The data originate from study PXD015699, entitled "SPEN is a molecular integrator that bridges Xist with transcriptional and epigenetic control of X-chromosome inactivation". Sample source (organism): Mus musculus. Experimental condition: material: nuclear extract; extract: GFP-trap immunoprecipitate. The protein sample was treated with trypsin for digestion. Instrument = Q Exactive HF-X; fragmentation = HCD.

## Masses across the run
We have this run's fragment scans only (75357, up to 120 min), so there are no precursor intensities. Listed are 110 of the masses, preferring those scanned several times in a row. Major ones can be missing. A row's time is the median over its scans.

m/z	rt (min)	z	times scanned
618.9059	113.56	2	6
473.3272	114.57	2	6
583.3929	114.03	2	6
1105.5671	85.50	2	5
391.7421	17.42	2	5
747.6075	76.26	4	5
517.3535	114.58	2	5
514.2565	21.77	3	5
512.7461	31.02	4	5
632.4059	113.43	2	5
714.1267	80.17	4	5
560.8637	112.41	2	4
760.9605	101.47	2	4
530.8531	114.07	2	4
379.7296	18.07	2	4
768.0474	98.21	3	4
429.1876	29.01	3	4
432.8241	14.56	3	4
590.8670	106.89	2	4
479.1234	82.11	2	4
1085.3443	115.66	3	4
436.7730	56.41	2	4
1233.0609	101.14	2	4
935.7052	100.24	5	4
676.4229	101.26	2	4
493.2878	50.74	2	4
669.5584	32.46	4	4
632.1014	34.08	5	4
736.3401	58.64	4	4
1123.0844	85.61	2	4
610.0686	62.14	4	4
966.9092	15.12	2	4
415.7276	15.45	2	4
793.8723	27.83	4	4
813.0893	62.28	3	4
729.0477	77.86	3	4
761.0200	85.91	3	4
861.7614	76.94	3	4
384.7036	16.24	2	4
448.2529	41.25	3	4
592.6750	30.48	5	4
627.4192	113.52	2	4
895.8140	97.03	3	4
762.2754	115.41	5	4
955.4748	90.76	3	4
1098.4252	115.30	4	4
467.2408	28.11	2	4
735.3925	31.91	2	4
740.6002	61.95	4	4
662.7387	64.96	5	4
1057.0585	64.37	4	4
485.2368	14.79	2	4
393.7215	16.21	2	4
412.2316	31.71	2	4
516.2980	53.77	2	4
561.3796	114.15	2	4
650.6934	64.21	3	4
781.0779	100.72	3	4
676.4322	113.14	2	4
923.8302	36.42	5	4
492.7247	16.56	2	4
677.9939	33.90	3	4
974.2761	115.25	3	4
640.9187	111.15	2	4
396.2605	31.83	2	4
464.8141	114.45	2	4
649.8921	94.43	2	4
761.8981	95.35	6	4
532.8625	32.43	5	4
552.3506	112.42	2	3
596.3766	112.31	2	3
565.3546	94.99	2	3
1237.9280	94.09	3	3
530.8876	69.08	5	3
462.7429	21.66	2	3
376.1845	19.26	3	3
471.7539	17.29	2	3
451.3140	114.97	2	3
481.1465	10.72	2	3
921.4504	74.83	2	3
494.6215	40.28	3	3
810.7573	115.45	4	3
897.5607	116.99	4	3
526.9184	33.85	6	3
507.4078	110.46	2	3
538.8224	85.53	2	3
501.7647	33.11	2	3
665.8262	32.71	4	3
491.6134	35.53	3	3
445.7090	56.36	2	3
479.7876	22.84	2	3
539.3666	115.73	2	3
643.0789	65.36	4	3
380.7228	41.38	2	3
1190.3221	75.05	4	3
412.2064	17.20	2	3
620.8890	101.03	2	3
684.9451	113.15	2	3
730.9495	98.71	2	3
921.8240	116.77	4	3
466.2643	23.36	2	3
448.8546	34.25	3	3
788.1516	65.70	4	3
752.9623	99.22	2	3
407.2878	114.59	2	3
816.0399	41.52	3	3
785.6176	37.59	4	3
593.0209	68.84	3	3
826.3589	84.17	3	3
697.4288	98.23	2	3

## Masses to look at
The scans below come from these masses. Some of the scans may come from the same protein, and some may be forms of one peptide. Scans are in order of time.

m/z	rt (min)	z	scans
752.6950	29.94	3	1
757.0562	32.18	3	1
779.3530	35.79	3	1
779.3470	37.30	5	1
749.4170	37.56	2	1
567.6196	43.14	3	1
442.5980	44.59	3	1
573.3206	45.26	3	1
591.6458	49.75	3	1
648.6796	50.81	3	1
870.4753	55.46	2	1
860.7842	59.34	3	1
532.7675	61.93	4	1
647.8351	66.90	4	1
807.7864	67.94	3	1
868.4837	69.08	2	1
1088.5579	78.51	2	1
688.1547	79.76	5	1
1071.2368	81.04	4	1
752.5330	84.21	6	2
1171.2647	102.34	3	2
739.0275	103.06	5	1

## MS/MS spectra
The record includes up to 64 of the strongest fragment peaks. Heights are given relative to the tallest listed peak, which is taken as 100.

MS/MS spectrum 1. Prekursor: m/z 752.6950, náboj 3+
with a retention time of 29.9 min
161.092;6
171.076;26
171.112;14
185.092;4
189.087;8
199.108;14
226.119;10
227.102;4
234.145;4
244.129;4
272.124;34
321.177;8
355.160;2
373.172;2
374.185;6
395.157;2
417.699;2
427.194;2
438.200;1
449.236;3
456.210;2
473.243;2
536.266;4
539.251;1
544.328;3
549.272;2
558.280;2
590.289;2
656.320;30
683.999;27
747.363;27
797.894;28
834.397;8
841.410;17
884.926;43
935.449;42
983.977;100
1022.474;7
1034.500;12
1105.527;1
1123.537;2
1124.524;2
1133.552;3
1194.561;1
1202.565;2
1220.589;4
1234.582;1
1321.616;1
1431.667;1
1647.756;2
Candidate: STTPTSSPFRATSTSPNSQSSK
ID confidence: 99%
From: Protein PRRC2C (Prrc2c, Q3TLH4)
Peak labels: 161.092: y(3)++ | 171.076: b(2)-H2O | 171.112: int. TP-CO | 185.092: int. SP | 189.087: b(2) | 199.108: int. TP | 234.145: y(2) | 272.124: b(3)-H2O | 321.177: y(3) | 373.172: int. PTSS | 374.185: y(7)++ | 417.699: y(8)++ | 427.194: int. PNSQ | 449.236: y(4) | 536.266: y(5) | 558.280: b(11)-H2O++ | 656.320: y(19)+++ | 747.363: y(7) | 797.894: y(15)++ | 834.397: y(8) | 841.410: y(16)++ | 884.926: y(17)++ | 935.449: y(9) | 983.977: y(19)++ | 1022.474: y(10) | 1034.500: y(20)++ | 1133.552: b(11) | 1194.561: y(12)

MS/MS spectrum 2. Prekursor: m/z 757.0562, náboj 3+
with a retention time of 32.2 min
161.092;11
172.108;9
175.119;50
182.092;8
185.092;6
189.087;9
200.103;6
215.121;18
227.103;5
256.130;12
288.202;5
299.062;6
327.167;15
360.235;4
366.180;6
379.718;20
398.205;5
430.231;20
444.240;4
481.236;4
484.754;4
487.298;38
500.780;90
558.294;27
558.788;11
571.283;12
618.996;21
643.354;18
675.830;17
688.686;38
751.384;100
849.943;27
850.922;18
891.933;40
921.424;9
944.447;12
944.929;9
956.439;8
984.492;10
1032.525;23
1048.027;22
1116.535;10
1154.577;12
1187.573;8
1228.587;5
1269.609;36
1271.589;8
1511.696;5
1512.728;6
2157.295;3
Candidate: STPERPTKQEDLERDLAQR
ID confidence: 90%
From: TRIO and F-actin-binding protein (Triobp, Q99KW3)
Peak labels: 161.092: a(2) | 172.108: int. AQ-CO | 175.119: y(1) | 189.087: b(2) | 200.103: int. AQ | 227.103: int. PE | 379.718: y(6)++ | 444.240: y(7)++ | 487.298: y(4) | 500.780: y(8)++ | 558.294: y(9)++ | 571.283: b(5) | 751.384: p-NH3+++ | 849.943: y(14)++ | 891.933: b(15)++ | 1032.525: y(17)-NH3++ | 1048.027: b(18)++ | 1154.577: b(10) | 1269.609: b(11)

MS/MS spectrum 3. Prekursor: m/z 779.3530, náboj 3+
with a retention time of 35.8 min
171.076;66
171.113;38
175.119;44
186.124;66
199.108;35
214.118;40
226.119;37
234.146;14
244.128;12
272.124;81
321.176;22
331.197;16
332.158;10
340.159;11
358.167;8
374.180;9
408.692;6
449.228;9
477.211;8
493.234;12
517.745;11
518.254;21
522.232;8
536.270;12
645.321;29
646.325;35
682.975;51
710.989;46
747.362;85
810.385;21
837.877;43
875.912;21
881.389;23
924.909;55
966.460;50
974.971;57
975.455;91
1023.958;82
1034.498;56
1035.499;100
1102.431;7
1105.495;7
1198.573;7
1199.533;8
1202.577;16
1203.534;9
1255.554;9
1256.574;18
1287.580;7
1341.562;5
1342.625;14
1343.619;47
Compared with scan 1, this peptide measures about 79.97 Da heavier. Recurring here: that scan's y(2), y(3), y(4), y(5), y(7) and y(7)++. Moved by the same mass, divided by the ion's charge: that scan's y(10) to 1102.431, y(15)++ to 837.877, y(16)++ to 881.389, y(17)++ to 924.909, y(19)++ to 1023.958.
Candidate: STTPTSSPFRATSTS[+79.9663]PNSQSSK
ID confidence: 70%
Close rivals: STTPTSSPFRATS[+79.9663]TSPNSQSSK (confidence 20%); STTPTSSPFRATST[+79.9663]SPNSQSSK (confidence 5%)
From: Protein PRRC2C (Prrc2c, Q3TLH4)
Peak labels (best match): 171.076: b(2)-H2O | 234.146: y(2) | 272.124: b(3)-H2O | 321.176: y(3) | 332.158: int. SPF | 374.180: y(7)++ | 408.692: y(8)-H3PO4++ | 449.228: y(4) | 518.254: y(5)-H2O | 536.270: y(5) | 682.975: y(19)+++ | 747.362: y(7) | 837.877: y(15)++ | 875.912: y(17)-H3PO4++ | 881.389: y(16)++ | 924.909: y(17)++ | 974.971: y(19)-H3PO4++ | 1023.958: y(19)++ | 1102.431: y(10) | 1105.495: y(11)-H3PO4

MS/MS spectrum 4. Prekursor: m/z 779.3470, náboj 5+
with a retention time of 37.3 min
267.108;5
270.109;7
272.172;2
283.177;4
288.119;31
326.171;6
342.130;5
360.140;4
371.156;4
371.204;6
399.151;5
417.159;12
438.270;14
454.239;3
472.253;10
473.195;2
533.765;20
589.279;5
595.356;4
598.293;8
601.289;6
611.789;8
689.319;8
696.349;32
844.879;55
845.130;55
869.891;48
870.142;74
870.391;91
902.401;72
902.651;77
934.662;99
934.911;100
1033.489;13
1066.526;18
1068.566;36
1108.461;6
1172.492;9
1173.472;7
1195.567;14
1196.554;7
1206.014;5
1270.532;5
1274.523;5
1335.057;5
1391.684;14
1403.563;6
Candidate: SAEETGDARPETAMDHEHMTAAYPVEHSQLETHSK
ID confidence: 90%
From: Protein PRRC2C (Prrc2c, Q3TLH4)
Peak labels: 270.109: b(3)-H2O | 288.119: b(3) | 326.171: int. PVE | 342.130: int. EET-H2O | 360.140: int. EET | 371.204: y(3) | 399.151: b(4)-H2O | 417.159: b(4) | 454.239: y(4)-H2O | 472.253: y(4) | 533.765: y(9)++ | 589.279: y(10)-H2O++ | 598.293: y(10)++ | 601.289: y(5) | 689.319: y(18)+++ | 696.349: y(12)++ | 1033.489: y(18)++ | 1066.526: y(9) | 1195.567: y(10) | 1391.684: y(12)

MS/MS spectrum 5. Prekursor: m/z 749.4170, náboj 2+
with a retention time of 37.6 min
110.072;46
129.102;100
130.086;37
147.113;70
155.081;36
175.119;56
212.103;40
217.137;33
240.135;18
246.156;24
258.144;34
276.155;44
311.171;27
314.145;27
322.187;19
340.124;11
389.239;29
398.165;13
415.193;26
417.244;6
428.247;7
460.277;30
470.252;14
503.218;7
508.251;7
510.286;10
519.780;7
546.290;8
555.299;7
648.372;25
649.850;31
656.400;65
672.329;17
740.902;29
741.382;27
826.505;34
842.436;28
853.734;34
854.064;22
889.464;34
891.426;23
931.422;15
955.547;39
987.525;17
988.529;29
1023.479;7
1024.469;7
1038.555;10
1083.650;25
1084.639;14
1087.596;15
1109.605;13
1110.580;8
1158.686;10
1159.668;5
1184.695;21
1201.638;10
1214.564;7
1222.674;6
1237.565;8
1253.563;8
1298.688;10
Candidate: ANQTKEGLPVALEK
ID confidence: 99%
From: RNA transcription, translation and transport factor protein (RTRAF, Q9CQE8)
Peak labels: 129.102: y(1)-H2O | 130.086: y(1)-NH3 | 147.113: y(1) | 258.144: y(2)-H2O | 276.155: y(2) | 314.145: b(3) | 389.239: y(3) | 398.165: b(4)-NH3 | 415.193: b(4) | 428.247: int. KEGL | 460.277: y(4) | 470.252: b(9)++ | 519.780: b(10)++ | 546.290: b(11)-H2O++ | 555.299: b(11)++ | 648.372: y(12)-NH3++ | 656.400: y(6) | 672.329: b(6) | 740.902: p-NH3++ | 826.505: y(8) | 842.436: b(8) | 955.547: y(9) | 1038.555: b(10) | 1083.650: y(10) | 1109.605: b(11) | 1184.695: y(11) | 1222.674: b(12)

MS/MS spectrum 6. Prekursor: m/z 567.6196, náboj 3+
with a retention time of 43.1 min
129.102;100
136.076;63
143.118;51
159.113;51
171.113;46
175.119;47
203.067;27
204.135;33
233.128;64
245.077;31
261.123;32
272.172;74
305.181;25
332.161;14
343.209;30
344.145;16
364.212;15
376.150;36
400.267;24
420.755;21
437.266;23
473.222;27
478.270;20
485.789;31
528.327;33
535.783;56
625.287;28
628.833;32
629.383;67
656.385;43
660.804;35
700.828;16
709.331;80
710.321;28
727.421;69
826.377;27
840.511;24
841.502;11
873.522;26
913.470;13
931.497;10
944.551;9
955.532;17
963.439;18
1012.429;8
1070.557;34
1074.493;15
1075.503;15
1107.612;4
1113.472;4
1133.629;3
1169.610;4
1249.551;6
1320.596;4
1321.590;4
Candidate: GLIPAGTQHSMMATTGK
ID confidence: 99%
From: Protein PRRC2C (Prrc2c, Q3TLH4)
Peak labels: 129.102: y(1)-H2O | 143.118: a(2) | 171.113: b(2) | 204.135: y(2) | 305.181: y(3) | 473.222: y(9)-H2O++ | 625.287: y(12)++ | 660.804: y(13)++ | 709.331: y(14)++ | 826.377: y(8) | 963.439: y(9) | 1320.596: y(13) | 1321.590: y(13) isotope
Probably mixed in: KKKPDYLPYAEDESVDDLAQQKPR, 5+, precursor 567.49. Ions: 175.119: y(1) | 272.172: y(2) | 400.267: y(3) | 528.327: y(4) | 656.385: y(5) | 727.421: y(6) | 873.522: b(7) | 955.532: y(8) | 1070.557: y(9) | 1133.629: b(9)

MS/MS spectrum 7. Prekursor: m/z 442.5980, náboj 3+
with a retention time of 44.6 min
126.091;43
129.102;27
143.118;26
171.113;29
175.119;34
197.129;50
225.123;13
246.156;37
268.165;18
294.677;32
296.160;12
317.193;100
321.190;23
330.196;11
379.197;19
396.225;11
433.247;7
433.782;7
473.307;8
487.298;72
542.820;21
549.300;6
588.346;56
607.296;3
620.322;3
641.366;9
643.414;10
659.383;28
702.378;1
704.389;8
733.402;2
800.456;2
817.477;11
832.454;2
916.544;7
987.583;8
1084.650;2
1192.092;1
Candidate: VAAPAVLNDISKK
ID confidence: 99%
From: Protein PRRC2C (Prrc2c, Q3TLH4)
Peak labels: 129.102: y(1)-H2O | 143.118: a(2) | 171.113: b(2) | 321.190: b(4)-H2O | 542.820: y(10)++ | 704.389: y(6) | 800.456: y(7)-NH3 | 817.477: y(7) | 916.544: y(8) | 987.583: y(9)

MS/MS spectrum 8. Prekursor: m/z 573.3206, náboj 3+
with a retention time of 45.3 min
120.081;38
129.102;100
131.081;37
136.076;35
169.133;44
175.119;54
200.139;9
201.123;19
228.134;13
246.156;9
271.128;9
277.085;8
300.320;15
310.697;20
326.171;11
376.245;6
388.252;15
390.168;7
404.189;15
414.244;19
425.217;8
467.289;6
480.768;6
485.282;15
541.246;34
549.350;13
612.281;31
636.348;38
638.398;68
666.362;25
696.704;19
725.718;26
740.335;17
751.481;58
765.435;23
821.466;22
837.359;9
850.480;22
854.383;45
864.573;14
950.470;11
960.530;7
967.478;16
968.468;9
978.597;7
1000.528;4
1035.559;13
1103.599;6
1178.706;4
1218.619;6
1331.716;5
Candidate: RVPLTALLNQAHNDR
ID confidence: 99%
From: TRIO and F-actin-binding protein (Triobp, Q99KW3)
Peak labels: 120.081: b(2)-NH3++ | 175.119: y(1) | 200.139: int. LN-CO | 228.134: int. LN | 271.128: y(4)++ | 310.697: b(6)-H2O++ | 376.245: b(7)++ | 404.189: y(3) | 541.246: y(4) | 549.350: b(5)-H2O | 612.281: y(5) | 638.398: b(6) | 740.335: y(6) | 751.481: b(7) | 837.359: y(7)-NH3 | 854.383: y(7) | 864.573: b(8) | 967.478: y(8) | 978.597: b(9)

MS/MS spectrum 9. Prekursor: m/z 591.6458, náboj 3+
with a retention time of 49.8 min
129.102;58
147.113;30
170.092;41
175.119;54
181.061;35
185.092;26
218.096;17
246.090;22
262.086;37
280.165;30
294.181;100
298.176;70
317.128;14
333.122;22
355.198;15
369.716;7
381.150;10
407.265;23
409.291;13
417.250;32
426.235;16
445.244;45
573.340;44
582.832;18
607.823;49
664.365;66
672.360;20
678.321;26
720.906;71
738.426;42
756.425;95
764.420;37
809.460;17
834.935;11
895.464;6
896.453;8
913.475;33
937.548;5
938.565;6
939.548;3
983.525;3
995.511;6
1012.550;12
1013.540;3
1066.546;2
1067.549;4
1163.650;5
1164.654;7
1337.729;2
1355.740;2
Candidate: NM[+15.9949]ALLSQLYHSPARR
ID confidence: 90%
From: ELAV-like protein 1 (Elavl1, P70372)
Peak labels: 175.119: y(1) | 262.086: b(2) | 333.122: b(3) | 445.244: int. M[+15.9949]ALL | 607.823: y(10)++ | 664.365: y(11)++ | 720.906: y(12)++ | 756.425: y(13)++
Probably mixed in: DHQTITIQEMPEKAPAGQLPR, 4+, precursor 590.81. Ions: 381.150: b(3) | 738.426: y(7) | 809.460: y(8) | 1163.650: y(11)

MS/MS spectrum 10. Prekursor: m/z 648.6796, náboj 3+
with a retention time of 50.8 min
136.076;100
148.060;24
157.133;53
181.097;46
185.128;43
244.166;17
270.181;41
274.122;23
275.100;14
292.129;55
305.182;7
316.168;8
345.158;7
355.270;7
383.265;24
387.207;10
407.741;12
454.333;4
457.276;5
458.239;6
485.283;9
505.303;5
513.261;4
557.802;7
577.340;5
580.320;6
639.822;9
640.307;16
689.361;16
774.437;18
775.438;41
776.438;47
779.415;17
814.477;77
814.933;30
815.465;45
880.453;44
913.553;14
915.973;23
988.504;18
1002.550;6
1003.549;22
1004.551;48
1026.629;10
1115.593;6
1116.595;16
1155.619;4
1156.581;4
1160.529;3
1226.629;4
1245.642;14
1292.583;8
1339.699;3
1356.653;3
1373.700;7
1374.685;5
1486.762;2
Candidate: LAMAALQEKEAVRNSLAE
ID confidence: 99%
From: TRIO and F-actin-binding protein (Triobp, Q99KW3)
Peak labels: 148.060: y(1) | 157.133: a(2) | 185.128: b(2) | 274.122: int. AMA | 316.168: b(3) | 345.158: int. AMAA | 387.207: b(4) | 458.239: b(5) | 689.361: y(6) | 779.415: y(14)++ | 814.933: y(15)++ | 880.453: y(16)++ | 915.973: y(17)++ | 988.504: y(9) | 1116.595: y(10) | 1245.642: y(11) | 1373.700: y(12)

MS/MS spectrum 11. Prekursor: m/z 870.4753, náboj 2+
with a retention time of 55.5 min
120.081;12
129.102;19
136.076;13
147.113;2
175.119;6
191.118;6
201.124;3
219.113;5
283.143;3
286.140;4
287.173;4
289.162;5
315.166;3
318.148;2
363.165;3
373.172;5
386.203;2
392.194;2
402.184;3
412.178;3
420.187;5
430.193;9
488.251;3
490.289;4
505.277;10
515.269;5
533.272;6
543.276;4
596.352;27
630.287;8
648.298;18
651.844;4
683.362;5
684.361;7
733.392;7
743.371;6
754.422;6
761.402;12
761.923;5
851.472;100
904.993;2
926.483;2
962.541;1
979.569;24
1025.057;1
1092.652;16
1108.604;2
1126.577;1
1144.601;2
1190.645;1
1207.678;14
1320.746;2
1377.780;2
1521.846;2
Candidate: AFGSGIDIKPGTPPIGGR
ID confidence: 99%
From: Protein PRRC2C (Prrc2c, Q3TLH4)
Peak labels: 120.081: imm. F | 175.119: y(1) | 191.118: a(2) | 219.113: b(2) | 286.140: int. GID | 289.162: y(3) | 315.166: int. GSGI | 363.165: b(4) | 373.172: int. SGID | 392.194: a(5) | 420.187: b(5) | 490.289: y(10)++ | 505.277: a(6) | 533.272: b(6) | 596.352: y(6) | 630.287: b(7)-H2O | 648.298: b(7) | 743.371: b(8)-H2O | 754.422: y(8) | 851.472: y(9) | 962.541: y(10)-NH3 | 979.569: y(10) | 1092.652: y(11) | 1144.601: b(12) | 1190.645: y(12)-NH3 | 1207.678: y(12) | 1377.780: y(14) | 1521.846: y(16)

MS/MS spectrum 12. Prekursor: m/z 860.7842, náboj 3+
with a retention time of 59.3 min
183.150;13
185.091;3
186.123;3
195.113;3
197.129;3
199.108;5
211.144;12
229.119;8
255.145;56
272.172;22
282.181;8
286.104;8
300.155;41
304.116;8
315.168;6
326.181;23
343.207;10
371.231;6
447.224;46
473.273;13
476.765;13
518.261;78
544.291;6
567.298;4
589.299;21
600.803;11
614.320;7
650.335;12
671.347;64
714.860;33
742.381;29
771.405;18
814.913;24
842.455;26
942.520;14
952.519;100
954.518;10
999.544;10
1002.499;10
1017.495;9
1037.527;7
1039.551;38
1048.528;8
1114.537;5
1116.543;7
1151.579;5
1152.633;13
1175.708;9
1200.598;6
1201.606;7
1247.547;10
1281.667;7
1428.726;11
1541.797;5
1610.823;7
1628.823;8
Candidate: KADGPRPSLDYVELSPLAPSSPQR
ID confidence: 90%
From: TRIO and F-actin-binding protein (Triobp, Q99KW3)
Peak labels: 183.150: int. PL-CO | 185.091: int. PS | 211.144: int. PL | 229.119: int. LD | 282.181: int. PLA | 315.168: b(3) | 476.765: y(9)++ | 600.803: b(11)++ | 650.335: b(12)++ | 671.347: y(6) | 714.860: b(13)++ | 742.381: y(7) | 771.405: b(14)++ | 814.913: b(15)++ | 952.519: y(9) | 1037.527: b(10) | 1039.551: y(10) | 1152.633: y(11) | 1200.598: b(11) | 1201.606: b(11) isotope | 1281.667: y(12) | 1428.726: b(13) | 1541.797: b(14) | 1610.823: b(15)-H2O | 1628.823: b(15)

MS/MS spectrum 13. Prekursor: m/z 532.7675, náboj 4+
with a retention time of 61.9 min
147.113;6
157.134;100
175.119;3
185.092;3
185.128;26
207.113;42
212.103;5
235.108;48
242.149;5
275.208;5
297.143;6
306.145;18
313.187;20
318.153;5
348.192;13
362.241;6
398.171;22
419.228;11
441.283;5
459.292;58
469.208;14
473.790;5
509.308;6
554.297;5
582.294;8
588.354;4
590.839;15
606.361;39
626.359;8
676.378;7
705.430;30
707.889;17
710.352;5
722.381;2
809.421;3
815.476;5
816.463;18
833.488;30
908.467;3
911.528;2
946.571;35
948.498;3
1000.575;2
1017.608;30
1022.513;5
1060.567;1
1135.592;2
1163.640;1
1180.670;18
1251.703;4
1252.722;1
Candidate: no reliable match
A peptide near this m/z would explain some peaks: AIYAYALQVFPSKK, 3+, precursor 533.64. Ions: 147.113: y(1) | 185.128: b(2) | 275.208: y(2) | 348.192: b(3) | 362.241: y(3) | 419.228: b(4) | 459.292: y(4) | 582.294: b(5) | 606.361: y(5) | 705.430: y(6) | 833.488: y(7) | 946.571: y(8) | 1017.608: y(9) | 1180.670: y(10) | 1251.703: y(11)

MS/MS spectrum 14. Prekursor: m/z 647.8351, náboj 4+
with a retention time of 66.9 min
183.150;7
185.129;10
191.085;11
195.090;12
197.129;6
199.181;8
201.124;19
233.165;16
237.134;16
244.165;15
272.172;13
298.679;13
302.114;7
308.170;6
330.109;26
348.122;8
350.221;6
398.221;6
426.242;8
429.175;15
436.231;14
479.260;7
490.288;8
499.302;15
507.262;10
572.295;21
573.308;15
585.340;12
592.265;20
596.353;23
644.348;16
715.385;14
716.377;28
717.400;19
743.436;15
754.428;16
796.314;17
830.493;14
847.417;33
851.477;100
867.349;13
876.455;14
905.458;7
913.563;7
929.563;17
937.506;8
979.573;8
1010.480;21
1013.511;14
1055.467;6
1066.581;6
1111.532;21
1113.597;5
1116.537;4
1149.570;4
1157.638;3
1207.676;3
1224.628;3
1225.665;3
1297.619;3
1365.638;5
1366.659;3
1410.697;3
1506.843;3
Compared with scan 11, the neutral mass is about 848.38 Da heavier. The peaks in common include scan 11's y(6), y(8), y(9), y(10), y(10)++ and y(12).
Candidate: MSEMELKAFGSGIDIKPGTPPIGGR
ID confidence: 90%
From: Protein PRRC2C (Prrc2c, Q3TLH4)
Peak labels: 191.085: a(2) | 298.679: y(6)++ | 330.109: b(3)-H2O | 348.122: b(3) | 426.242: y(9)++ | 490.288: y(10)++ | 499.302: y(5) | 596.353: y(6) | 754.428: y(8) | 851.477: y(9) | 979.573: y(10) | 1207.676: y(12)

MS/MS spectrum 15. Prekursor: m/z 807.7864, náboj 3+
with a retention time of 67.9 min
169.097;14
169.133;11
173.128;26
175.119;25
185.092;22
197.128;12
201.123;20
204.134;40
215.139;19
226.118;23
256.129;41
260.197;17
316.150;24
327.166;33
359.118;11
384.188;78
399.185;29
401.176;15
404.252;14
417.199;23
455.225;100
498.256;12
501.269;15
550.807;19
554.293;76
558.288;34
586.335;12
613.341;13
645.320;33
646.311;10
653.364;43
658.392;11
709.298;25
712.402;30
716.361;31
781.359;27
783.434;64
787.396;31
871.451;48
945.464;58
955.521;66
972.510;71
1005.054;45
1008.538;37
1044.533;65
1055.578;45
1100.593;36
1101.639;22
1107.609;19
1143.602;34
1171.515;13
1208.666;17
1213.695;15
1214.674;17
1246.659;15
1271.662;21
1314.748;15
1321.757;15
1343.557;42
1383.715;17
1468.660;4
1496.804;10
Candidate: REDLVVAPAGVTLKEANEILQR
ID confidence: 99%
From: Inosine-5'-monophosphate dehydrogenase 2 (Impdh2, P24547)
Peak labels: 175.119: y(1) | 226.118: int. PAG | 401.176: b(3) | 550.807: y(9)++ | 613.341: b(5) | 658.392: y(5) | 712.402: b(6) | 783.434: b(7) | 972.510: y(8) | 1008.538: b(10) | 1100.593: y(9) | 1107.609: b(11) | 1208.666: b(12) | 1213.695: y(10) | 1314.748: y(11) | 1321.757: b(13)

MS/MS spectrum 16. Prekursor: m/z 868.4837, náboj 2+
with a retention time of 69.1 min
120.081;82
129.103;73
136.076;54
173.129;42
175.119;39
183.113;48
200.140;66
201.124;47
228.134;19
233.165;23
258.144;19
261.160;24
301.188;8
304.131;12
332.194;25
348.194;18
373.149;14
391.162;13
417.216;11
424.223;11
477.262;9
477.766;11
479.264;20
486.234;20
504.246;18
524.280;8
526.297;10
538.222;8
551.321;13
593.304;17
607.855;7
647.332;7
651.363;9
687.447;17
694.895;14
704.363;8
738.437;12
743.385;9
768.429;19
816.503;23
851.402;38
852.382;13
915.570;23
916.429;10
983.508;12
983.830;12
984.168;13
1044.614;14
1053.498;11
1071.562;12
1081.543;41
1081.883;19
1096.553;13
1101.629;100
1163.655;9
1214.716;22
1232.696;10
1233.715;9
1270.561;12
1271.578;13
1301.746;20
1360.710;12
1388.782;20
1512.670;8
Candidate: SLFSSIGEVESAKLIR
ID confidence: 99%
From: ELAV-like protein 1 (Elavl1, P70372)
Peak labels: 120.081: imm. F | 173.129: a(2) | 175.119: y(1) | 183.113: b(2)-H2O | 200.140: int. AK | 201.124: b(2) | 233.165: int. LF-CO | 258.144: int. SIG | 261.160: int. LF | 348.194: b(3) | 417.216: b(4)-H2O | 504.246: b(5)-H2O | 551.321: y(10)++ | 607.855: y(11)++ | 687.447: y(6) | 694.895: y(13)++ | 768.429: y(14)++ | 816.503: y(7) | 915.570: y(8) | 1044.614: y(9) | 1101.629: y(10) | 1214.716: y(11) | 1301.746: y(12) | 1388.782: y(13)

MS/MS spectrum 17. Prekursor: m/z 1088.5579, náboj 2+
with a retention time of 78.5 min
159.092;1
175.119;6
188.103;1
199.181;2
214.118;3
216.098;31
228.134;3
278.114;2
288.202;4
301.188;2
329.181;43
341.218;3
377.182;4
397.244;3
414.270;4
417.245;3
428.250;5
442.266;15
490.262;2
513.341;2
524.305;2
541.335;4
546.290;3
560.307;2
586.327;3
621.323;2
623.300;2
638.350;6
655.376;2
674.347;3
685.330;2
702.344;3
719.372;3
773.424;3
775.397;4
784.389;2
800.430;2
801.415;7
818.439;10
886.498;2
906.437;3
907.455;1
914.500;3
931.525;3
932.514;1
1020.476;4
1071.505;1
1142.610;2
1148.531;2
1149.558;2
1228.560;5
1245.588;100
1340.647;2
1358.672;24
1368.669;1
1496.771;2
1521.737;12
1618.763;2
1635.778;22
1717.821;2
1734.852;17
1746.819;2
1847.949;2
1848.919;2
Candidate: TNLIVNYLPQNMTQEELR
ID confidence: 99%
From: ELAV-like protein 1 (Elavl1, P70372)
Peak labels: 175.119: y(1) | 188.103: a(2) | 214.118: int. VN | 216.098: b(2) | 228.134: int. NL | 278.114: int. NY | 288.202: y(2) | 301.188: a(3) | 329.181: b(3) | 341.218: int. NLI | 377.182: int. VNY | 414.270: a(4) | 417.245: y(3) | 442.266: b(4) | 490.262: int. IVNY | 513.341: a(5) | 524.305: b(5)-NH3 | 541.335: b(5) | 546.290: y(4) | 623.300: y(10)++ | 638.350: b(6)-NH3 | 655.376: b(6) | 674.347: y(5) | 775.397: y(6) | 800.430: b(7)-H2O | 801.415: b(7)-NH3 | 818.439: b(7) | 906.437: y(7) | 914.500: b(8)-NH3 | 931.525: b(8) | 1020.476: y(8) | 1148.531: y(9) | 1228.560: y(10)-NH3 | 1245.588: y(10) | 1358.672: y(11) | 1521.737: y(12) | 1618.763: y(13)-NH3 | 1635.778: y(13) | 1717.821: y(14)-NH3 | 1734.852: y(14) | 1847.949: y(15)

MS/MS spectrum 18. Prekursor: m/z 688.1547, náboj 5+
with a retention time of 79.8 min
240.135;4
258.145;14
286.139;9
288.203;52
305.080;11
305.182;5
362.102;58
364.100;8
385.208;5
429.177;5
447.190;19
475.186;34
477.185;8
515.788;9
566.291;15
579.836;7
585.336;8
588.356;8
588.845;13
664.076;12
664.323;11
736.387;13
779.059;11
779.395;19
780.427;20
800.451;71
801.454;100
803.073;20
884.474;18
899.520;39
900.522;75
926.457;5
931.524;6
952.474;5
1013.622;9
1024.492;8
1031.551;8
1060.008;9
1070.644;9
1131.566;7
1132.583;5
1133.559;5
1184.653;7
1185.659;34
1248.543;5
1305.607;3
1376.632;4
Candidate: no confident match

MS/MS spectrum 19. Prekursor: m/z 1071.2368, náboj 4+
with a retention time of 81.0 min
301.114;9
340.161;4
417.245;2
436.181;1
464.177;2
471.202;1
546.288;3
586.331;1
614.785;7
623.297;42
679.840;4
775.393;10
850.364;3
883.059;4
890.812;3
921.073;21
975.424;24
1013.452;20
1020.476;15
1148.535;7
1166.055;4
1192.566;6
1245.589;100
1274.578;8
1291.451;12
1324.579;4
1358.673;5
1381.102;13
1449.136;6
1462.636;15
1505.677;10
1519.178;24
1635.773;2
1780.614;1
Candidate: [+42.0106]-SNGYEDHMAEDCRDDIGRTNLIVNYLPQNMTQEELR
ID confidence: 35%
Close rivals: another sequence or form (confidence 65%)
From: ELAV-like protein 1 (Elavl1, P70372), if the peptide is right
Peak labels: 301.114: b(3) | 340.161: int. PQN | 417.245: y(3) | 436.181: a(4) | 464.177: b(4) | 471.202: int. PQNM | 546.288: y(4) | 614.785: y(10)-NH3++ | 623.297: y(10)++ | 679.840: y(11)++ | 775.393: y(6) | 883.059: b(23)+++ | 890.812: b(15)++ | 921.073: b(24)+++ | 975.424: b(25)+++ | 1020.476: y(8) | 1148.535: y(9) | 1245.589: y(10) | 1291.451: b(11) | 1358.673: y(11) | 1381.102: b(24)++ | 1462.636: b(25)++ | 1519.178: b(26)++ | 1635.773: y(13) | 1780.614: b(15)

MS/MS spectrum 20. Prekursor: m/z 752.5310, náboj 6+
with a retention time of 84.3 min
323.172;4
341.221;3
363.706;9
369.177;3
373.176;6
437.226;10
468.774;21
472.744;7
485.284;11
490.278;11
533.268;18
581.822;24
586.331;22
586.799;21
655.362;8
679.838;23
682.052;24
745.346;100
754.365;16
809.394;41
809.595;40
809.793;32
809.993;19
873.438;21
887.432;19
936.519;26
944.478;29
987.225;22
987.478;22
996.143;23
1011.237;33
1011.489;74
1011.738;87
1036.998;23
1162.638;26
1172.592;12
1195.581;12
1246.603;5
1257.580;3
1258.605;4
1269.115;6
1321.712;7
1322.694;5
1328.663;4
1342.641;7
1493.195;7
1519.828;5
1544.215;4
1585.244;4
Candidate: no reliable match

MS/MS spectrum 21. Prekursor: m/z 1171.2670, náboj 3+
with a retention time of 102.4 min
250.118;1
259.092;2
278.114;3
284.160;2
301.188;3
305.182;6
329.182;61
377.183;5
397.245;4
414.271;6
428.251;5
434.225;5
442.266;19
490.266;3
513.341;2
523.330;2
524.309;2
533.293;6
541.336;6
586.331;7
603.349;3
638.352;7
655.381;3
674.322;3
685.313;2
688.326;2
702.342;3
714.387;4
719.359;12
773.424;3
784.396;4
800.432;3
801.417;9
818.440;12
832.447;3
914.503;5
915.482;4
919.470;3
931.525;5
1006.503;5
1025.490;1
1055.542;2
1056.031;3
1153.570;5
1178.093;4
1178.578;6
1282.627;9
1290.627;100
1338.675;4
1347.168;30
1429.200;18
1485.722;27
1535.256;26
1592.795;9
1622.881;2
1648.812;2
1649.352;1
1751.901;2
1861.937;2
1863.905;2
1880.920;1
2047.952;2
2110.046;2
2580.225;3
Candidate: TNLIVNYLPQNMTQEELRSLFSSIGEVESAK with an M+1 precursor
ID confidence: 99%
From: ELAV-like protein 1 (Elavl1, P70372)
Peak labels: 250.118: int. NY-CO | 259.092: int. EE | 278.114: int. NY | 301.188: a(3) | 305.182: y(3) | 329.182: b(3) | 377.183: int. VNY | 414.271: a(4) | 434.225: y(4) | 442.266: b(4) | 490.266: int. IVNY | 513.341: a(5) | 523.330: b(5)-H2O | 524.309: b(5)-NH3 | 533.293: y(5) | 541.336: b(5) | 638.352: b(6)-NH3 | 655.381: b(6) | 702.342: y(7)-NH3 | 719.359: y(7) | 800.432: b(7)-H2O | 801.417: b(7)-NH3 | 818.440: b(7) | 832.447: y(8) | 914.503: b(8)-NH3 | 919.470: y(9) | 931.525: b(8) | 1006.503: y(10) | 1055.542: y(19)++ | 1153.570: y(11) | 1178.093: y(21)++ | 1290.627: y(23)++ | 1338.675: y(24)-NH3++ | 1347.168: y(24)++ | 1485.722: y(26)++ | 1535.256: y(27)++ | 1622.881: y(15) | 1751.901: y(16) | 1863.905: y(17)-NH3 | 2110.046: y(19) | 2580.225: y(23)

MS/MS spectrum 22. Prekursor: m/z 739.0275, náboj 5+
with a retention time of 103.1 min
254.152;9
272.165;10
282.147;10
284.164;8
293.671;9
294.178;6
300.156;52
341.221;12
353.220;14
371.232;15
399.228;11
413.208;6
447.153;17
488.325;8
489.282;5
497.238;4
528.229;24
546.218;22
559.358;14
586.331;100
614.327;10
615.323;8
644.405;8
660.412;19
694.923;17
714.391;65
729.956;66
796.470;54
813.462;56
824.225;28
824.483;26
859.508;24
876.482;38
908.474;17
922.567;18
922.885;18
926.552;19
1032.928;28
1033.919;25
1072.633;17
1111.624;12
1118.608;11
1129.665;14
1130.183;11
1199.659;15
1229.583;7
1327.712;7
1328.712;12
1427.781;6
Candidate: EGLVPVSEDPVAIKIAELLETVTLIHKPVSLQPR
ID confidence: 90%
From: Ubiquitin carboxyl-terminal hydrolase 10 (Usp10, P52479)
Peak labels: 272.165: a(3) | 282.147: b(3)-H2O | 284.164: int. PVS | 300.156: b(3) | 371.232: a(4) | 399.228: b(4) | 413.208: int. PVSE | 644.405: y(11)++ | 694.923: y(12)++ | 796.470: y(7) | 859.508: y(15)++ | 922.567: y(25)+++ | 1032.928: y(28)+++ | 1072.633: y(19)++

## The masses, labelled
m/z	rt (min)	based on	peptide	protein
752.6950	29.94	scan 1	STTPTSSPFRATSTSPNSQSSK	Prrc2c
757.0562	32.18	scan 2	STPERPTKQEDLERDLAQR	Triobp
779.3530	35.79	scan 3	STTPTSSPFRATSTS[+79.9663]PNSQSSK (site uncertain)	Prrc2c
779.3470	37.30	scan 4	SAEETGDARPETAMDHEHMTAAYPVEHSQLETHSK	Prrc2c
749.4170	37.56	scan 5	ANQTKEGLPVALEK	RTRAF
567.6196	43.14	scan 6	GLIPAGTQHSMMATTGK	Prrc2c
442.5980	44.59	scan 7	VAAPAVLNDISKK	Prrc2c
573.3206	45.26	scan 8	RVPLTALLNQAHNDR	Triobp
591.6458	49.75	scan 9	NM[+15.9949]ALLSQLYHSPARR	Elavl1
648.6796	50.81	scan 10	LAMAALQEKEAVRNSLAE	Triobp
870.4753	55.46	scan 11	AFGSGIDIKPGTPPIGGR	Prrc2c
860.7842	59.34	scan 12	KADGPRPSLDYVELSPLAPSSPQR	Triobp
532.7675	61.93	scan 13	no label	-
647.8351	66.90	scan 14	MSEMELKAFGSGIDIKPGTPPIGGR	Prrc2c
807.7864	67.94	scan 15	REDLVVAPAGVTLKEANEILQR	Impdh2
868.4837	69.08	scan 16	SLFSSIGEVESAKLIR	Elavl1
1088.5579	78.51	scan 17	TNLIVNYLPQNMTQEELR	Elavl1
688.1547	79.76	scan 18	no label	-
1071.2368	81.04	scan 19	[+42.0106]-SNGYEDHMAEDCRDDIGRTNLIVNYLPQNMTQEELR (only a guess)	Elavl1, if the peptide is right
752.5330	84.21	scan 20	no label	-
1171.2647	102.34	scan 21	TNLIVNYLPQNMTQEELRSLFSSIGEVESAK with an M+1 precursor	Elavl1
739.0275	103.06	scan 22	EGLVPVSEDPVAIKIAELLETVTLIHKPVSLQPR	Usp10

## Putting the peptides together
- Scans 1, 3, 4, 6, 7, 11 and 14: 6 peptides of Protein PRRC2C (Prrc2c, Q3TLH4). These scans cover residues 800-834, 1948-1960 and 2590-2653 of its 2846 residues.
- Scans 2, 8, 10 and 12: 4 peptides of TRIO and F-actin-binding protein (Triobp, Q99KW3). These scans cover residues 1584-1607, 1614-1632, 1693-1707 and 1997-2014 of its 2014 residues.
- Scans 9, 16, 17 and 21: 4 peptides of ELAV-like protein 1 (Elavl1, P70372). These scans cover residues 20-53 and 192-206 of its 326 residues. Scan 19 may belong here too.